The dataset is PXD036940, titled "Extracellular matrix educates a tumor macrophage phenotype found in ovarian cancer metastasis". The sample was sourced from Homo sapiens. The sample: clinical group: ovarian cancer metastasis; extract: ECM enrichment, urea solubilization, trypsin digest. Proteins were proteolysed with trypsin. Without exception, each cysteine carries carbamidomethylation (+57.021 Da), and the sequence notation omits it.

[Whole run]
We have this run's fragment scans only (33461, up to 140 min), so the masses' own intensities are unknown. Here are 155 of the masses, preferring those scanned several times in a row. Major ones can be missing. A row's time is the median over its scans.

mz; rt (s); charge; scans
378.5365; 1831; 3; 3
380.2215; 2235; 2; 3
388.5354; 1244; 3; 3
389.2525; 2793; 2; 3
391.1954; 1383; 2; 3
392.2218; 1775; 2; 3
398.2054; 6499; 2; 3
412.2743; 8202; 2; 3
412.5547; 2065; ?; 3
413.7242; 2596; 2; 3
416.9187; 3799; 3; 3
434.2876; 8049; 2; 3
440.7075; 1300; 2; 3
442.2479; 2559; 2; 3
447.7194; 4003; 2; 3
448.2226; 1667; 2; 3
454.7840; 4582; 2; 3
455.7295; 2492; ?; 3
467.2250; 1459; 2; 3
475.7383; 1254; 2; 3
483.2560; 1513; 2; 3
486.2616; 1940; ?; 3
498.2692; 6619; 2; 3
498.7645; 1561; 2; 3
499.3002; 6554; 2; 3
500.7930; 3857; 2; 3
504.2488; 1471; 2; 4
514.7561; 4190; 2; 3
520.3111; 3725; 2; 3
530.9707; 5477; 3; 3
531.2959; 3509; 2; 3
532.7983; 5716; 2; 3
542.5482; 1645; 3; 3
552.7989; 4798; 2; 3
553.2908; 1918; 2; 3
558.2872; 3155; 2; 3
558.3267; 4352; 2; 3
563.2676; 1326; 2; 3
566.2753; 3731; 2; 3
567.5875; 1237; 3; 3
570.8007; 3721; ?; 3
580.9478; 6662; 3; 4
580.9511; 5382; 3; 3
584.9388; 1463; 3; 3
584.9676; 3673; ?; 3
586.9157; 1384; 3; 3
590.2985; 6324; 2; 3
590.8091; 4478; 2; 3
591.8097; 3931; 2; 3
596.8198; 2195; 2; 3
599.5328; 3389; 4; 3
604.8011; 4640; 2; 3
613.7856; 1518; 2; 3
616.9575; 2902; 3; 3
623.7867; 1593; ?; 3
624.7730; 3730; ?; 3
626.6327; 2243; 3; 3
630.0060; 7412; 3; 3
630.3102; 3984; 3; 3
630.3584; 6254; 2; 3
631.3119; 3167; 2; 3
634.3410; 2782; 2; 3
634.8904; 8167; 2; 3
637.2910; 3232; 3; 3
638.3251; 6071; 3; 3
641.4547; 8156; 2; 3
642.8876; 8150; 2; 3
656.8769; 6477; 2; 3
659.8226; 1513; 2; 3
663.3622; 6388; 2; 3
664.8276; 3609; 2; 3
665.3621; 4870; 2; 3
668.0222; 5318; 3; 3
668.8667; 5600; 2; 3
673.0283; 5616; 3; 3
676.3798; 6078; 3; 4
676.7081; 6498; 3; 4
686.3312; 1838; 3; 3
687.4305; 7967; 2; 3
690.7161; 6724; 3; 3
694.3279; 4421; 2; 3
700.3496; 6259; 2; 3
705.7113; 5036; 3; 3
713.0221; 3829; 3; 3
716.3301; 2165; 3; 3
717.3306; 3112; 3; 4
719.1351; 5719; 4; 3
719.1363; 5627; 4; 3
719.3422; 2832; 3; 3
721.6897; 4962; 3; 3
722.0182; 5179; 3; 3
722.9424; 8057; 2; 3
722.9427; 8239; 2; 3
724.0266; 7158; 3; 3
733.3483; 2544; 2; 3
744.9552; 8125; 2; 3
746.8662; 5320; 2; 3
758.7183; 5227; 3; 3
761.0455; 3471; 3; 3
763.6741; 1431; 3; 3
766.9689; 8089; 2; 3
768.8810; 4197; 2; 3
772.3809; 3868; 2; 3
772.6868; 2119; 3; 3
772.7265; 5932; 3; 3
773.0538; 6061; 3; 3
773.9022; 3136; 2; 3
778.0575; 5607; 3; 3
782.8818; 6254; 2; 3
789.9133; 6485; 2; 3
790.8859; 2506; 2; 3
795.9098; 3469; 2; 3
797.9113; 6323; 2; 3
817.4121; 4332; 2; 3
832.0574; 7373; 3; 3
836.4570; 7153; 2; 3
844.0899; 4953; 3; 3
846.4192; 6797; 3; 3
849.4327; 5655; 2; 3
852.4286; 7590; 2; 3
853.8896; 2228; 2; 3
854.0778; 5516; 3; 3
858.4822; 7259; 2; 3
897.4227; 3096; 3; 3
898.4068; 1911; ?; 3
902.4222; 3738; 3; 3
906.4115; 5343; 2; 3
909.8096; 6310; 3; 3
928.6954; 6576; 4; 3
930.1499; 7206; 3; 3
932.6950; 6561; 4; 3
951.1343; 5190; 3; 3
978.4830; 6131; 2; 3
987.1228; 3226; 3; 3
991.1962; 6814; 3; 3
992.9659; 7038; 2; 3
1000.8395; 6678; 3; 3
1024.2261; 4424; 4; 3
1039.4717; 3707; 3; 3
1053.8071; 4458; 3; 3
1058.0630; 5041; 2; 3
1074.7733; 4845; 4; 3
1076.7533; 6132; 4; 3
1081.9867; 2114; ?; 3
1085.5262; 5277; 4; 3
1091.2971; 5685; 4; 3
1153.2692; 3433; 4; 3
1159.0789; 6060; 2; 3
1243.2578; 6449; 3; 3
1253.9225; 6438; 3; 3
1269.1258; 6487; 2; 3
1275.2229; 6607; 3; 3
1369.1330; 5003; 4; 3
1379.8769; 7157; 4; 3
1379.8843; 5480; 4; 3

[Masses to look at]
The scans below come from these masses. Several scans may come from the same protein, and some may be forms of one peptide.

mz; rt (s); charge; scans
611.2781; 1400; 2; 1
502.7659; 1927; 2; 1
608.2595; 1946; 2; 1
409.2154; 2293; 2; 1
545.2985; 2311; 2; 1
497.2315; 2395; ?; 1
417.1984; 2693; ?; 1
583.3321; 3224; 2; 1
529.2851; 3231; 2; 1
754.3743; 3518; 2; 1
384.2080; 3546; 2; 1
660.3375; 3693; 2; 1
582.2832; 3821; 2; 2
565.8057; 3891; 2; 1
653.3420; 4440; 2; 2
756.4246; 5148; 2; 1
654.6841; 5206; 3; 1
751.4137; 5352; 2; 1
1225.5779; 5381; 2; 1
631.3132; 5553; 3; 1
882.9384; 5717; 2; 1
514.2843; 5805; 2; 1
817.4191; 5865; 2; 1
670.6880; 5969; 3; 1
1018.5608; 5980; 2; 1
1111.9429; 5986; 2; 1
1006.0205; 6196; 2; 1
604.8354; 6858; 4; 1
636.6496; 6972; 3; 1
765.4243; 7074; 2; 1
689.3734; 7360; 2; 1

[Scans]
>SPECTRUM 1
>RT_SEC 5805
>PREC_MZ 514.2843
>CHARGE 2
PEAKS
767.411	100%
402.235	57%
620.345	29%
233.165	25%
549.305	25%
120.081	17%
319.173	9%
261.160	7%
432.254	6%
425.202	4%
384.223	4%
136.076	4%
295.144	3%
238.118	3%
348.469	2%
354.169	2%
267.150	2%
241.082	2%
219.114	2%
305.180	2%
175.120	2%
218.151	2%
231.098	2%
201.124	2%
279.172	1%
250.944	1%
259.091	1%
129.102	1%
Annotation: y2 218.151, y3 305.180, y4 402.235, y5 549.305, y6 620.345, y7 767.411, b2 261.160, y1-H2O 129.102, y2-NH3 201.124, y4-H2O 384.223, a2 233.165, FA internal 219.114, FF-CO internal 267.150, FF internal 295.144, immonium F 120.081
Leading candidate: LFFAFPSAK, 99%

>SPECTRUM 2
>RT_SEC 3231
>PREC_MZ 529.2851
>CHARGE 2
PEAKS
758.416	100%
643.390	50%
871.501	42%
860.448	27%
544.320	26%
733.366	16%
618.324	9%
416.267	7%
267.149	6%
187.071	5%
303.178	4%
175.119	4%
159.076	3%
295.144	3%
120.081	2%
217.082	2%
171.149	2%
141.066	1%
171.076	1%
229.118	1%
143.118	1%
Annotation: y1 175.119, y2 303.178, y3 416.267, y4 544.320, y5 643.390, y6 758.416, y7 871.501, b2 187.071, a2 159.076, LD internal 229.118
Leading candidate: GELDVQIQR, 99%

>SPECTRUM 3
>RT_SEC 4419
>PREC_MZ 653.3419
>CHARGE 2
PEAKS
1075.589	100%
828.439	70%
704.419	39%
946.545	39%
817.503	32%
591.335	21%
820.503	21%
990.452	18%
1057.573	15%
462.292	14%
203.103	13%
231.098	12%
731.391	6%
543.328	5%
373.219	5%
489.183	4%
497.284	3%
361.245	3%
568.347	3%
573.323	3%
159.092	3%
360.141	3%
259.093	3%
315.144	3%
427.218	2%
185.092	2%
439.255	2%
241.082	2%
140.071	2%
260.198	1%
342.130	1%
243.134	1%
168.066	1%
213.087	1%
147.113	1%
Annotation: y1 147.113, y2 260.198, y3 361.245, y4 462.292, y5 591.335, y6 704.419, y7 817.503, y8 946.545, y9 1075.589, b2 231.098, b3 360.141, b4 489.183, y5-H2O 573.323, y9-H2O 1057.573, b2-H2O 213.087, b3-H2O 342.130, a2 203.103, EE-H2O internal 241.082, EL internal 243.134, EE internal 259.093
Leading candidate: TEEELLETTLK, 99%

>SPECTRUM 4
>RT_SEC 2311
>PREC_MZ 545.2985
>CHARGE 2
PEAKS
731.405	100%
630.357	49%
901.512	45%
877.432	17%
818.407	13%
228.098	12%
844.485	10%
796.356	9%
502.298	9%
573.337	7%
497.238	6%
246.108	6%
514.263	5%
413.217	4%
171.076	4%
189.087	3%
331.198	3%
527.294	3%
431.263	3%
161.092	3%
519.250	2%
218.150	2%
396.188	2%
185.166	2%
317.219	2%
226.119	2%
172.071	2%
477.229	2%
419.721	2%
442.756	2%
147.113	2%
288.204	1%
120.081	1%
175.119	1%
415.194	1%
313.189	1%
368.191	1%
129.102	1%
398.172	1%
Annotation: y1 147.113, y2 218.150, y3 317.219, y4 431.263, y5 502.298, y6 573.337, y7 630.357, y8 731.405, y9 844.485, y10 901.512, b2 189.087, b3 246.108, y1-H2O 129.102, b2-H2O 171.076, b3-H2O 228.098, a2 161.092
Leading candidate: STGLTGAANVAK, 99%

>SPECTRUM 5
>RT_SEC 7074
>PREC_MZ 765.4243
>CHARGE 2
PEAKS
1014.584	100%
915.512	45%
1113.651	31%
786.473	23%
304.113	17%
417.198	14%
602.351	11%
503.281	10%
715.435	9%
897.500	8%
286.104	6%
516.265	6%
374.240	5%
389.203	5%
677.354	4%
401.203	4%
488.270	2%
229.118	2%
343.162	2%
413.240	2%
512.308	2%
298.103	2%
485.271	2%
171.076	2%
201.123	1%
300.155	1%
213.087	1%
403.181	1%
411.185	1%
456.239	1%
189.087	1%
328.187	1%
Annotation: y3 374.240, y4 503.281, y5 602.351, y6 715.435, y7 786.473, y8 915.512, y9 1014.584, y10 1113.651, b2 189.087, b3 304.113, b4 417.198, b5 516.265, y4-H2O 485.271, y8-H2O 897.500, b2-H2O 171.076, b3-H2O 286.104, a4 389.203, a5 488.270, DL-CO internal 201.123, DL internal 229.118, VEA internal 300.155, DLV internal 328.187, VEN internal 343.162, VEAI internal 413.240
Leading candidate: STDLVVEAIVENLK, 99%

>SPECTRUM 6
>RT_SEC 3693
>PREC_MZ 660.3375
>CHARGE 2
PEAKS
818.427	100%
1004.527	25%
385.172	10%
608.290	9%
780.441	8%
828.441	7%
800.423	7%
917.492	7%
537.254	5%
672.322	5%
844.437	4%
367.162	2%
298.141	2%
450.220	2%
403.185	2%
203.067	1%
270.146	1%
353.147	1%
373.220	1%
Annotation: y4 450.220, y5 537.254, y6 608.290, y8 818.427, y9 917.492, y10 1004.527, b2 203.067, b4 403.185, y8-H2O 800.423, b3-H2O 298.141, b4-H2O 385.172
Leading candidate: N(+0.98)SISVPIASTSDK, 98%

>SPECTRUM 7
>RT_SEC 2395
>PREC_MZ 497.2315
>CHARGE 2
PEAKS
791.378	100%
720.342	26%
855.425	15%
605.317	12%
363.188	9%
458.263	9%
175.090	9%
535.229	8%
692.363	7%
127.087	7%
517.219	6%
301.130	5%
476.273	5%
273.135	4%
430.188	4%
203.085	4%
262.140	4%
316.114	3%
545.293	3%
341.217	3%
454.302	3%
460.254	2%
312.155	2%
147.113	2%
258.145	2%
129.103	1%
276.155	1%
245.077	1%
Annotation: y1 147.113, y2 276.155, y3 363.188, y4 476.273, y5 605.317, y6 720.342, y7 791.378, b2 203.085, y1-H2O 129.103, y2-H2O 258.145, y4-H2O 458.263, a2 175.090, DE internal 245.077, ADE internal 316.114
Leading candidate: AMADELSEK, 99%

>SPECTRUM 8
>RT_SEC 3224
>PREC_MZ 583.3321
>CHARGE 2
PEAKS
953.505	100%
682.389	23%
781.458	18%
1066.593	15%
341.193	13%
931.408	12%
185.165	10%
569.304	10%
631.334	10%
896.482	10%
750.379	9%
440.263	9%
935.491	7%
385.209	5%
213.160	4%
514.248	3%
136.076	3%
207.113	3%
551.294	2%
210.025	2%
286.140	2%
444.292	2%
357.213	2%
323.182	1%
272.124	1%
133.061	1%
Annotation: y3 341.193, y4 440.263, y5 569.304, y6 682.389, y7 781.458, y8 896.482, y9 953.505, y10 1066.593, b2 213.160, b4 385.209, y3-H2O 323.182, y5-H2O 551.294, y9-H2O 935.491, a2 185.165, a4 357.213, GDV internal 272.124, LGD internal 286.140
Leading candidate: VLGDVIEVHGK, 99%

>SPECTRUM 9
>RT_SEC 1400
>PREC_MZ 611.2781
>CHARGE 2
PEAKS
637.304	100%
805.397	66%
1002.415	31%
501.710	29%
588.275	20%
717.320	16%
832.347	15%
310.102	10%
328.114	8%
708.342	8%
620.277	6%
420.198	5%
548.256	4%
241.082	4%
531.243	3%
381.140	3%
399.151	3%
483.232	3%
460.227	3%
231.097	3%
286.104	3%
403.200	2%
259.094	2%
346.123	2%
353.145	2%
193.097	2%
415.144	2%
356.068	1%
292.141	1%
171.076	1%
Annotation: y4 483.232, y6 637.304, y7 708.342, y8 805.397, y8²⁺ 403.200, b2 259.094, b3 346.123, y6-NH3 620.277, b2-H2O 241.082, b3-H2O 328.114, b4-H2O 399.151, a2 231.097, PGH internal 292.141, PGHQ internal 420.198, PAPGH internal 460.227, PGHQQ internal 548.256
Leading candidate: EESAPAPGHQQA, 99%

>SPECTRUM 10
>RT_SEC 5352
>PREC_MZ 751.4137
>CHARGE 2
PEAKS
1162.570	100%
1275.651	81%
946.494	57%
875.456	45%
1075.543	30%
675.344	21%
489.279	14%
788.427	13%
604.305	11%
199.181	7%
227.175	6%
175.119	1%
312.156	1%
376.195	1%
Annotation: y1 175.119, y3 376.195, y4 489.279, y5 604.305, y6 675.344, y7 788.427, y8 875.456, y9 946.494, y10 1075.543, y11 1162.570, y12 1275.651, b2 227.175, a2 199.181
Leading candidate: LILSEASLADLNSR, 99%

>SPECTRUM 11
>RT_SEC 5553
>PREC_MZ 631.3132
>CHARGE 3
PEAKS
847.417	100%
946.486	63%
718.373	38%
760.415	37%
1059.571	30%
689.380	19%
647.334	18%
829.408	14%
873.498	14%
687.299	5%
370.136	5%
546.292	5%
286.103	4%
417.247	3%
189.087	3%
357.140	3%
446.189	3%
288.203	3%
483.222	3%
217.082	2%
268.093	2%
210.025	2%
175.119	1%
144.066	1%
Annotation: y1 175.119, y2 288.203, y3 417.247, y4 546.292, y5 647.334, y6 718.373, y7 847.417, y8 946.486, y9 1059.571, b2 217.082, b5 446.189, y7-H2O 829.408, b3-H2O 286.103, b4-H2O 357.140, b8-H2O 687.299, a2 189.087
Leading candidate: N(+0.98)TSAASTAQLVEATEELR, 90%

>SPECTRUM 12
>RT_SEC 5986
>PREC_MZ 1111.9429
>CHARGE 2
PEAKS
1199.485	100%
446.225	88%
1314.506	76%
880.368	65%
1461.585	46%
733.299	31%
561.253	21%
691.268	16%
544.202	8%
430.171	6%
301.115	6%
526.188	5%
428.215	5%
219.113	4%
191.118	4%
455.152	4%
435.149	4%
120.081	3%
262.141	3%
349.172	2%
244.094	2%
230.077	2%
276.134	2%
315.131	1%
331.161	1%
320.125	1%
Annotation: y2 262.141, y3 349.172, y4 446.225, y5 561.253, y7 733.299, y8 880.368, y11 1199.485, y12 1314.506, y13 1461.585, b2 219.113, b3 276.134, b8 691.268, y3-H2O 331.161, y4-H2O 428.215, b5-H2O 430.171, a2 191.118, GGD internal 230.077, GDA internal 244.094, AGGD internal 301.115, AGDA internal 315.131, FDG internal 320.125, DGFD internal 435.149, immonium F 120.081
Leading candidate: FAGGDAGDAFDGFDFGDDPSDK, 99%

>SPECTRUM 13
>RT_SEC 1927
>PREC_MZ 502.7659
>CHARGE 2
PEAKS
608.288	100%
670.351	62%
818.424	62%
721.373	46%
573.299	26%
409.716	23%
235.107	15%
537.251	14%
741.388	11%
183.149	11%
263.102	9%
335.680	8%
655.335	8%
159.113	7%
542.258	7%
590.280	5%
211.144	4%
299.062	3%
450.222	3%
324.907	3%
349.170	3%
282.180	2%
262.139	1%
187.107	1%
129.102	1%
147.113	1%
Relative to scan 6, this peptide measures about 315.14 Da lighter. Shared peaks include scan 6's y4, y5, y6 and y8.
Annotation: y1 147.113, y2 262.139, y3 349.170, y4 450.222, y5 537.251, y6 608.288, y7 721.373, y8 818.424, y8²⁺ 409.716, b2 187.107, y1-H2O 129.102, y6-H2O 590.280, a2 159.113, PI-CO internal 183.149, PI internal 211.144, PIA internal 282.180
Leading candidate: SVPIASTSDK, 99%

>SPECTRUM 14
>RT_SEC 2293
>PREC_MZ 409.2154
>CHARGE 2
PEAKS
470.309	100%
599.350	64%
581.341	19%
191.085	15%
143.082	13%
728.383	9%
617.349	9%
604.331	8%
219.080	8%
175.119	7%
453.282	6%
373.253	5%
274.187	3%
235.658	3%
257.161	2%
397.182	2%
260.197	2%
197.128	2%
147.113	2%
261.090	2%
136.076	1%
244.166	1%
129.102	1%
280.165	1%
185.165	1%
Annotation: y1 175.119, y2 274.187, y3 373.253, y4 470.309, y4²⁺ 235.658, y5 599.350, b2 219.080, y2-NH3 257.161, y4-NH3 453.282, y5-H2O 581.341, a2 191.085, PV internal 197.128, ME internal 261.090
Leading candidate: SMEPVVR, 99%

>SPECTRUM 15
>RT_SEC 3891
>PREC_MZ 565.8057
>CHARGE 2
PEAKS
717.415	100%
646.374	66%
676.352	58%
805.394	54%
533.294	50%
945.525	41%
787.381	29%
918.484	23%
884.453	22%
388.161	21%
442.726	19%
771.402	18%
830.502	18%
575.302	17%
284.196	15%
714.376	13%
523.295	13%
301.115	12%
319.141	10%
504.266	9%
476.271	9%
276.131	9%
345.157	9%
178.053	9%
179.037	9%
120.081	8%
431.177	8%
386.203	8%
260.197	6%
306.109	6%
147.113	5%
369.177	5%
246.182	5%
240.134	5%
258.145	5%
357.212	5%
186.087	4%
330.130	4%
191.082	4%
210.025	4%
Annotation: y1 147.113, y4 476.271, y5 533.294, y6 646.374, y7 717.415, y8 830.502, y9 945.525, b3 186.087, b4 301.115, y2-H2O 258.145
Leading candidate: GGADLALGSIEK, 99%

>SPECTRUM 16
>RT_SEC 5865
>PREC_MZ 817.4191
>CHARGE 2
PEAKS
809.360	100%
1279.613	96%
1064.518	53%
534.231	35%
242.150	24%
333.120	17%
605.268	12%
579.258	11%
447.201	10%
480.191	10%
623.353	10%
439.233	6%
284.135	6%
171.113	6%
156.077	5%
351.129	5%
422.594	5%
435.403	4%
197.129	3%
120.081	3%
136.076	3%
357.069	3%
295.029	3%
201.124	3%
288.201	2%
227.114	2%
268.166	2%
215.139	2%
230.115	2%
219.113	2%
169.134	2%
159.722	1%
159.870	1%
Annotation: y1 156.077, y2 227.114, y3 284.135, y4 447.201, y5 534.231, y6 605.268, y8 809.360, y11 1064.518, y14 1279.613, b2 171.113, b3 242.150, b8-H2O 623.353, LS internal 201.124, FA internal 219.113, immonium F 120.081, immonium Y 136.076
Leading candidate: LGALSGAAALGFASYGAH, 99%

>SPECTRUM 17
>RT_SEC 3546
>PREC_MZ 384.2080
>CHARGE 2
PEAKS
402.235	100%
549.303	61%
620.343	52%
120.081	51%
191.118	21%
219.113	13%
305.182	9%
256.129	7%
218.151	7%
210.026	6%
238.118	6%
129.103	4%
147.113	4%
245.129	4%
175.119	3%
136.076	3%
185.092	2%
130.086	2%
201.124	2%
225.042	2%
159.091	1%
Against scan 1, this peptide measures about 260.15 Da lighter. Shared peaks include scan 1's y2, y3, y4, y5 and y6.
Annotation: y1 147.113, y2 218.151, y3 305.182, y4 402.235, y5 549.303, y6 620.343, b2 219.113, y1-H2O 129.103, y1-NH3 130.086, y2-NH3 201.124, a2 191.118, PS internal 185.092, PSA-H2O internal 238.118, FP internal 245.129, PSA internal 256.129, immonium F 120.081
Leading candidate: FAFPSAK, 99%

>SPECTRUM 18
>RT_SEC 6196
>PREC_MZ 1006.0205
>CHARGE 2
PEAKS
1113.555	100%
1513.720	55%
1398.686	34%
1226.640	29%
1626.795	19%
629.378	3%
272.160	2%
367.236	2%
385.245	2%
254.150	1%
Annotation: y5 629.378, y9 1113.555, y10 1226.640, y12 1398.686, y13 1513.720, y14 1626.795, b3 272.160, b4 385.245, b3-H2O 254.150, b4-H2O 367.236
Leading candidate: GLTLLDGDLPEQ(+0.98)ENVLQR, 75% or GLTLLDGDLPEQEN(+0.98)VLQR, 5%

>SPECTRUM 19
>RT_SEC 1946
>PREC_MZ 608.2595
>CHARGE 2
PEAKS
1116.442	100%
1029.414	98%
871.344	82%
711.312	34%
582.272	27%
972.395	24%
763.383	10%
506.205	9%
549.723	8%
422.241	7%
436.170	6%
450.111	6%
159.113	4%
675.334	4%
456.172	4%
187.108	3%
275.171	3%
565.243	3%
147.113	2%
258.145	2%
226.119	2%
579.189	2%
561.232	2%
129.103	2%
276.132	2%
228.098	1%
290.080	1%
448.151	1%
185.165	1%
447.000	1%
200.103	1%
Annotation: y1 147.113, y2 275.171, y3 422.241, y4 582.272, y5 711.312, y6 871.344, y7 972.395, y8 1029.414, y9 1116.442, b2 187.108, y1-H2O 129.103, y2-NH3 258.145, y4-NH3 565.243, y8-H2O²⁺ 506.205, y9-H2O²⁺ 549.723, b3-H2O 226.119, a2 159.113, FQ internal 276.132, CE internal 290.080, GTCE internal 448.151, CEC internal 450.111
Leading candidate: VSGTCECFQK, 99%

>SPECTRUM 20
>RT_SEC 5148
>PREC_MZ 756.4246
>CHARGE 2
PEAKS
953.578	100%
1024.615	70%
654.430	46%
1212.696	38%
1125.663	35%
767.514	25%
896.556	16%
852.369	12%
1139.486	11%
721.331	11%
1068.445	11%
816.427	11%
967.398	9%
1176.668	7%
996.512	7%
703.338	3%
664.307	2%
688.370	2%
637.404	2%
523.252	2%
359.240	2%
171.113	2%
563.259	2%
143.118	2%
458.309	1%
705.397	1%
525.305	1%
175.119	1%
Annotation: y1 175.119, y3 359.240, y4 458.309, y6 654.430, y7 767.514, y8 896.556, y9 953.578, y10 1024.615, y11 1125.663, y12 1212.696, b2 171.113, y6-NH3 637.404, a2 143.118
Leading candidate: GLESTAGEIPVVAIR, 99%

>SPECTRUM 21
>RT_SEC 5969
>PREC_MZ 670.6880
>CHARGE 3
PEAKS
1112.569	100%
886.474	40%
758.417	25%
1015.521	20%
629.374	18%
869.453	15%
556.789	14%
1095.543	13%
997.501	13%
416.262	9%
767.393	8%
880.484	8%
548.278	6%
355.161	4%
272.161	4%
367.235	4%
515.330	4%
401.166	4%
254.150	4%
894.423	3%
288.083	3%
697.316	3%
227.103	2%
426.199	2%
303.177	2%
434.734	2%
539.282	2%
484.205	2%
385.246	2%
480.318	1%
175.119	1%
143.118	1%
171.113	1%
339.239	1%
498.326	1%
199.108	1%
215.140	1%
Annotation: y1 175.119, y2 303.177, y3 416.262, y4 515.330, y5 629.374, y6 758.417, y7 886.474, y8 1015.521, y9 1112.569, y9²⁺ 556.789, b2 171.113, b3 272.161, b4 385.246, b5 498.326, y7-NH3 869.453, y7-H2O²⁺ 434.734, y8-H2O 997.501, y9-NH3 1095.543, y9-NH3²⁺ 548.278, b3-H2O 254.150, b4-H2O 367.235, b5-H2O 480.318, b8-H2O 767.393, b9-H2O 880.484, a2 143.118, PE-CO internal 199.108, LT internal 215.140, PE internal 227.103, DGD internal 288.083, PEQ internal 355.161, LDGD internal 401.166, PEQE internal 484.205, PEQENV internal 697.316
Leading candidate: GLTLLDGDLPEQENVLQR, 99%

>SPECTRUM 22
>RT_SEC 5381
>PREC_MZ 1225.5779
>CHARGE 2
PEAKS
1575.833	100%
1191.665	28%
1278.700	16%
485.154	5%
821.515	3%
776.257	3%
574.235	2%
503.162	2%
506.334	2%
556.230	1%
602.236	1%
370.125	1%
Annotation: y4 506.334, y7 821.515, y11 1191.665, y12 1278.700, y15 1575.833, b4 503.162, b5 602.236, b3-H2O 370.125, b4-H2O 485.154, a5 574.235
Leading candidate: EEEDVSGEPEASPSADTTILFVK, 90%

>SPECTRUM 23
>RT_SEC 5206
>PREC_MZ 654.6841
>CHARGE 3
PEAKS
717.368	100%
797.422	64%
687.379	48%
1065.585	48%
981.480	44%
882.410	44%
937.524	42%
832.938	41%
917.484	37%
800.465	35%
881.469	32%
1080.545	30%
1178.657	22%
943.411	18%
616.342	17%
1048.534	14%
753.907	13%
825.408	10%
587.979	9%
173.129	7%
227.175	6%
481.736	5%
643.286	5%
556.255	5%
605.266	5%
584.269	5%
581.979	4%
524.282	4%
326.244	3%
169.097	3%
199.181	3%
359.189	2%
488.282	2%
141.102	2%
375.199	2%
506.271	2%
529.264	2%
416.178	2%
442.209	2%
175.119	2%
Annotation: y1 175.119, y3 375.199, y4 488.282, y6 616.342, y7 687.379, y8 800.465, y9 937.524, y10 1065.585, y11 1178.657, y14²⁺ 753.907, y15²⁺ 797.422, y16²⁺ 832.938, y17²⁺ 881.469, y17³⁺ 587.979, a2 173.129, PA-CO internal 141.102, PA internal 169.097, SAEQ internal 416.178, PASAEQ internal 584.269
Leading candidate: SIPASAEQIQHLAGAIAER, 99%

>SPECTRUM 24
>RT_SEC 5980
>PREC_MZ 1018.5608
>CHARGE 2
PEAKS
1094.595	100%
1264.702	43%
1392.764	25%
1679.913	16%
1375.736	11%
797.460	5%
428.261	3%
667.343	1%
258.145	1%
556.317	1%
Annotation: y4 428.261, y5 556.317, y7 797.460, y10 1094.595, y12 1264.702, y13 1392.764, y16 1679.913, b3 258.145, y6-NH3 667.343, y13-NH3 1375.736
Leading candidate: SGLVSSLQGLPAELQQPVGR, 90%

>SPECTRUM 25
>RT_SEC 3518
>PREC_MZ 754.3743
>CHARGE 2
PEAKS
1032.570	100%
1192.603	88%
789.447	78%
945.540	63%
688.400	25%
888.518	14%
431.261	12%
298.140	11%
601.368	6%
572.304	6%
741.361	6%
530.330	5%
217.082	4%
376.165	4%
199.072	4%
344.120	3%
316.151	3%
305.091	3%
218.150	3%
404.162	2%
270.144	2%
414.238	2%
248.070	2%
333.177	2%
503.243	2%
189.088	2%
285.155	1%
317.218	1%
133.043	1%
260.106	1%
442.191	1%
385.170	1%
Annotation: y2 218.150, y3 317.218, y4 431.261, y5 530.330, y6 601.368, y7 688.400, y8 789.447, y9 888.518, y10 945.540, y11 1032.570, y12 1192.603, b2 217.082, b3 316.151, y4-NH3 414.238, b2-H2O 199.072, b3-H2O 298.140, a2 189.088, CS internal 248.070, VC internal 260.106, AVN internal 285.155, CSG internal 305.091, VCSG internal 404.162, immonium C(cam) 133.043
Leading candidate: DTVCSGVTSAVNVAK, 99%

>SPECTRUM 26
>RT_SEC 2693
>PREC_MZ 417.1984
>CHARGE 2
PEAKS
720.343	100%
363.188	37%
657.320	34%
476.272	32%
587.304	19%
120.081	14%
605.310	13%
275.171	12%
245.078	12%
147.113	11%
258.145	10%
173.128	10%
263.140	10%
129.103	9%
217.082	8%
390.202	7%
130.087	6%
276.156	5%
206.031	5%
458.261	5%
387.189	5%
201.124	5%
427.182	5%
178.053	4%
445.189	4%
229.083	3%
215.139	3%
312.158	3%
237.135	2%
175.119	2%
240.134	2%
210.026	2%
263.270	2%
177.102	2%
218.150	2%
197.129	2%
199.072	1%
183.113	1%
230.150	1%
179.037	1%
Relative to scan 7, the neutral mass is about 160.07 Da lighter. Recurring here: scan 7's y1, y2, y3, y4, y5 and y6.
Annotation: y1 147.113, y2 276.156, y3 363.188, y4 476.272, y5 605.310, y6 720.343, b2 229.083, y1-H2O 129.103, y1-NH3 130.087, y2-H2O 258.145, y4-H2O 458.261, y5-H2O 587.304, LS-CO internal 173.128, LS-H2O internal 183.113, SE-H2O internal 199.072, LS internal 201.124, SE internal 217.082, DE internal 245.078
Leading candidate: (+42.01)-ADELSEK, 99%

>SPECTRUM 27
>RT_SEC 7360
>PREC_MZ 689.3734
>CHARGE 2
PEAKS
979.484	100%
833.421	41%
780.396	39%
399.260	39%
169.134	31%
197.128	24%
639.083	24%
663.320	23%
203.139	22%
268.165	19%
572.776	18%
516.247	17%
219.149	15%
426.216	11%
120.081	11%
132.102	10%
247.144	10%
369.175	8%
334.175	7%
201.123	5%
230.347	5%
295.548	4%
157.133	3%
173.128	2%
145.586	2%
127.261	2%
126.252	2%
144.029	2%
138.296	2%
Annotation: y1 132.102, y2 203.139, y4 399.260, b2 247.144, b3 334.175, b7 780.396, b9 979.484, b8-H2O 833.421, a2 219.149, PV-CO internal 169.134, SL-CO internal 173.128, PV internal 197.128, SL internal 201.123, PVA internal 268.165, immonium F 120.081
Leading candidate: FVSLEGFAQPVAI, 99%

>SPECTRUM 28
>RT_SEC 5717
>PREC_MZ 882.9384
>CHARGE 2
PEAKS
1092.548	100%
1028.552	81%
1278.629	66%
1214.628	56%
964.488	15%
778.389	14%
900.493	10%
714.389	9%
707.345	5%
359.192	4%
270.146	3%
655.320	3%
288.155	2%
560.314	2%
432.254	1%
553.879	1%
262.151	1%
Annotation: y2 262.151, y4 432.254, y5 560.314, y6 707.345, y7 778.389, y9 964.488, y11 1092.548, y12 1278.629, b3 288.155, b4 359.192, y7-CH4SO 714.389, y9-CH4SO 900.493, y11-CH4SO 1028.552, y12-CH4SO 1214.628, b3-H2O 270.146, b6-H2O 655.320
Leading candidate: SSLAQWGASVAM(+15.99)QAVSR, 99%

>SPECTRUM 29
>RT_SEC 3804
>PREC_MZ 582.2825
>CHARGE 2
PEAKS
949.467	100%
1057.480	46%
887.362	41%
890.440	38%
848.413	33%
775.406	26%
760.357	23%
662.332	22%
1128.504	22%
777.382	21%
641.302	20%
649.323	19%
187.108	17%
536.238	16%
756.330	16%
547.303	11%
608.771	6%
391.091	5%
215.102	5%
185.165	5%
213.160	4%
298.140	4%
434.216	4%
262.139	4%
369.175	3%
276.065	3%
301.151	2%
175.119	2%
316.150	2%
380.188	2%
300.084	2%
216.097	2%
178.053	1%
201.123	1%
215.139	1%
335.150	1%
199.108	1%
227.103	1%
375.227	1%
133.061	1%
Annotation: y6 662.332, y7 848.413, y8 949.467, b2 215.102, b3 316.150, y2-NH3 201.123, b3-H2O 298.140, a2 187.108
Leading candidate: VDTWLDDTAK, 75%

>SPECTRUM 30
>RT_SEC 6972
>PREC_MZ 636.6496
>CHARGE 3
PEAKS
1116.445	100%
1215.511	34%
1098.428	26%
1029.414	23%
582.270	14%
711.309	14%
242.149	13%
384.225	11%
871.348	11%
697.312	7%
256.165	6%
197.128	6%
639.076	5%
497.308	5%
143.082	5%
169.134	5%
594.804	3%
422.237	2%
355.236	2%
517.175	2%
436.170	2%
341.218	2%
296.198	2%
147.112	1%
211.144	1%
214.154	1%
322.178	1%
Compared with scan 19, the neutral mass is about 692.42 Da heavier. Shared peaks include that scan's y1, y3, y4, y5, y6, y8 and y9.
Annotation: y1 147.112, y3 422.237, y4 582.270, y5 711.309, y6 871.348, y6²⁺ 436.170, y8 1029.414, y9 1116.445, y10 1215.511, b1 143.082, b2 256.165, b3 384.225, b4 497.308, y9-H2O 1098.428, y12-H2O²⁺ 697.312, PV-CO internal 169.134, PV internal 197.128, LP internal 211.144, LQ-CO internal 214.154, LQ internal 242.149, PVV internal 296.198, LQL internal 355.236
Leading candidate: (+43.01)-VLQLPVVSGTCECFQK, 85%

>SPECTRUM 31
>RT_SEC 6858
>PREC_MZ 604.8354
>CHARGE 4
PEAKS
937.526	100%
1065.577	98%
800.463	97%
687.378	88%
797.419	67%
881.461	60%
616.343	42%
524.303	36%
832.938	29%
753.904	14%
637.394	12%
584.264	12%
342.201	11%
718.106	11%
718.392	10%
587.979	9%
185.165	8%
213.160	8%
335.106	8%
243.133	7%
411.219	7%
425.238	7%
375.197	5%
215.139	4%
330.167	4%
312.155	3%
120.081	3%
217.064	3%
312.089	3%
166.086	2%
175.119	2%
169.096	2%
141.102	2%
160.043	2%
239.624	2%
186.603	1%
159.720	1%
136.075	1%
Against scan 23, the neutral mass is about 454.28 Da heavier. Shared peaks include that scan's y8, y9, y10, y14²⁺, y15²⁺, y16²⁺, y17²⁺ and y17³⁺.
Annotation: y1 175.119, y3 375.197, y6 616.343, y7 687.378, y8 800.463, y9 937.526, y10 1065.577, y13²⁺ 718.392, y14²⁺ 753.904, y15²⁺ 797.419, y16²⁺ 832.938, y17²⁺ 881.461, y17³⁺ 587.979, b2 213.160, b3 342.201, b5-H2O 524.303, b6-H2O 637.394, a2 185.165, PA-CO internal 141.102, PA internal 169.096, LE-CO internal 215.139, LE internal 243.133, ELS-H2O internal 312.155, ELS internal 330.167, PASAEQ internal 584.264
Leading candidate: VLELSIPASAEQIQHLAGAIAER, 99%

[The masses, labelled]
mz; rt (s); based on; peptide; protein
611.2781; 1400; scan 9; EESAPAPGHQQA; PLIN1
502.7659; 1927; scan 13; SVPIASTSDK; PLIN1
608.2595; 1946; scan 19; VSGTCECFQK; PLIN1
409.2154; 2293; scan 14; SMEPVVR; PLIN1
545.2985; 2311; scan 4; STGLTGAANVAK; PLIN4
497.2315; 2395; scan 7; AMADELSEK; CAV1
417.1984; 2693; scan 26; (+42.01)-ADELSEK; CAV1
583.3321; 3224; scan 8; VLGDVIEVHGK; CRYAB
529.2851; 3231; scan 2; GELDVQIQR; F13A1
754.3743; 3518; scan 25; DTVCSGVTSAVNVAK; PLIN4
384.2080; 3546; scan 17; FAFPSAK; RETSAT
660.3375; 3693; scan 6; N(+0.98)SISVPIASTSDK; PLIN1
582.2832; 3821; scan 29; VDTWLDDTAK (uncertain); DYNC1H1, if the peptide is right
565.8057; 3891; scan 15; GGADLALGSIEK; PLIN1
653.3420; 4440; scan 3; TEEELLETTLK; CES1
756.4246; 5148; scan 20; GLESTAGEIPVVAIR; PDIA3
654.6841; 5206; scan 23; SIPASAEQIQHLAGAIAER; LAMB2
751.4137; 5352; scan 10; LILSEASLADLNSR; MTARC1
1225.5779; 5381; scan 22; EEEDVSGEPEASPSADTTILFVK; SSR1
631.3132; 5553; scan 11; N(+0.98)TSAASTAQLVEATEELR; LAMB2
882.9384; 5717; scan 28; SSLAQWGASVAM(+15.99)QAVSR; PLIN1
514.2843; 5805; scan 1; LFFAFPSAK; RETSAT
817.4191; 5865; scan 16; LGALSGAAALGFASYGAH; TMEM256
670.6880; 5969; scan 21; GLTLLDGDLPEQENVLQR; PLIN1
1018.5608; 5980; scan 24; SGLVSSLQGLPAELQQPVGR; PLIN4
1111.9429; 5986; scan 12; FAGGDAGDAFDGFDFGDDPSDK; FGG
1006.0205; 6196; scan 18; GLTLLDGDLPEQ(+0.98)ENVLQR (uncertain); PLIN1, if the peptide is right
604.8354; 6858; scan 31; VLELSIPASAEQIQHLAGAIAER; LAMB2
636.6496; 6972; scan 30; (+43.01)-VLQLPVVSGTCECFQK; PLIN1
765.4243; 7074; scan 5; STDLVVEAIVENLK; HADH
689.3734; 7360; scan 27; FVSLEGFAQPVAI; CES1

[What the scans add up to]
- Scans 1 and 17: 2 peptides of All-trans-retinol 13,14-reductase (RETSAT, Q6NUM9). These scans cover residues 438-446 of its 610 residues.
- Scans 3 and 27: 2 peptides of Liver carboxylesterase 1 (CES1, P23141). These scans cover residues 37-49 and 290-300 of its 567 residues.
- Scans 4, 24 and 25: 3 peptides of Perilipin-4 (PLIN4, Q96Q06). These scans cover residues 404-415, 533-547 and 1285-1304 of its 1371 residues.
- Scans 6, 9, 13, 14, 15, 19, 21, 28 and 30: 9 peptides of Perilipin-1 (PLIN1, O60240). These scans cover residues 6-39, 72-78, 129-141, 175-186, 197-208 and 258-274 of its 522 residues. Scan 18 may belong here too.
- Scans 7 and 26: 2 peptides of Caveolin-1 (CAV1, Q03135). These scans cover residues 31-39 of its 178 residues.
- Scans 11, 23 and 31: 3 peptides of Laminin subunit beta-2 (LAMB2, P55268). These scans cover residues 1249-1266 and 1540-1562 of its 1798 residues.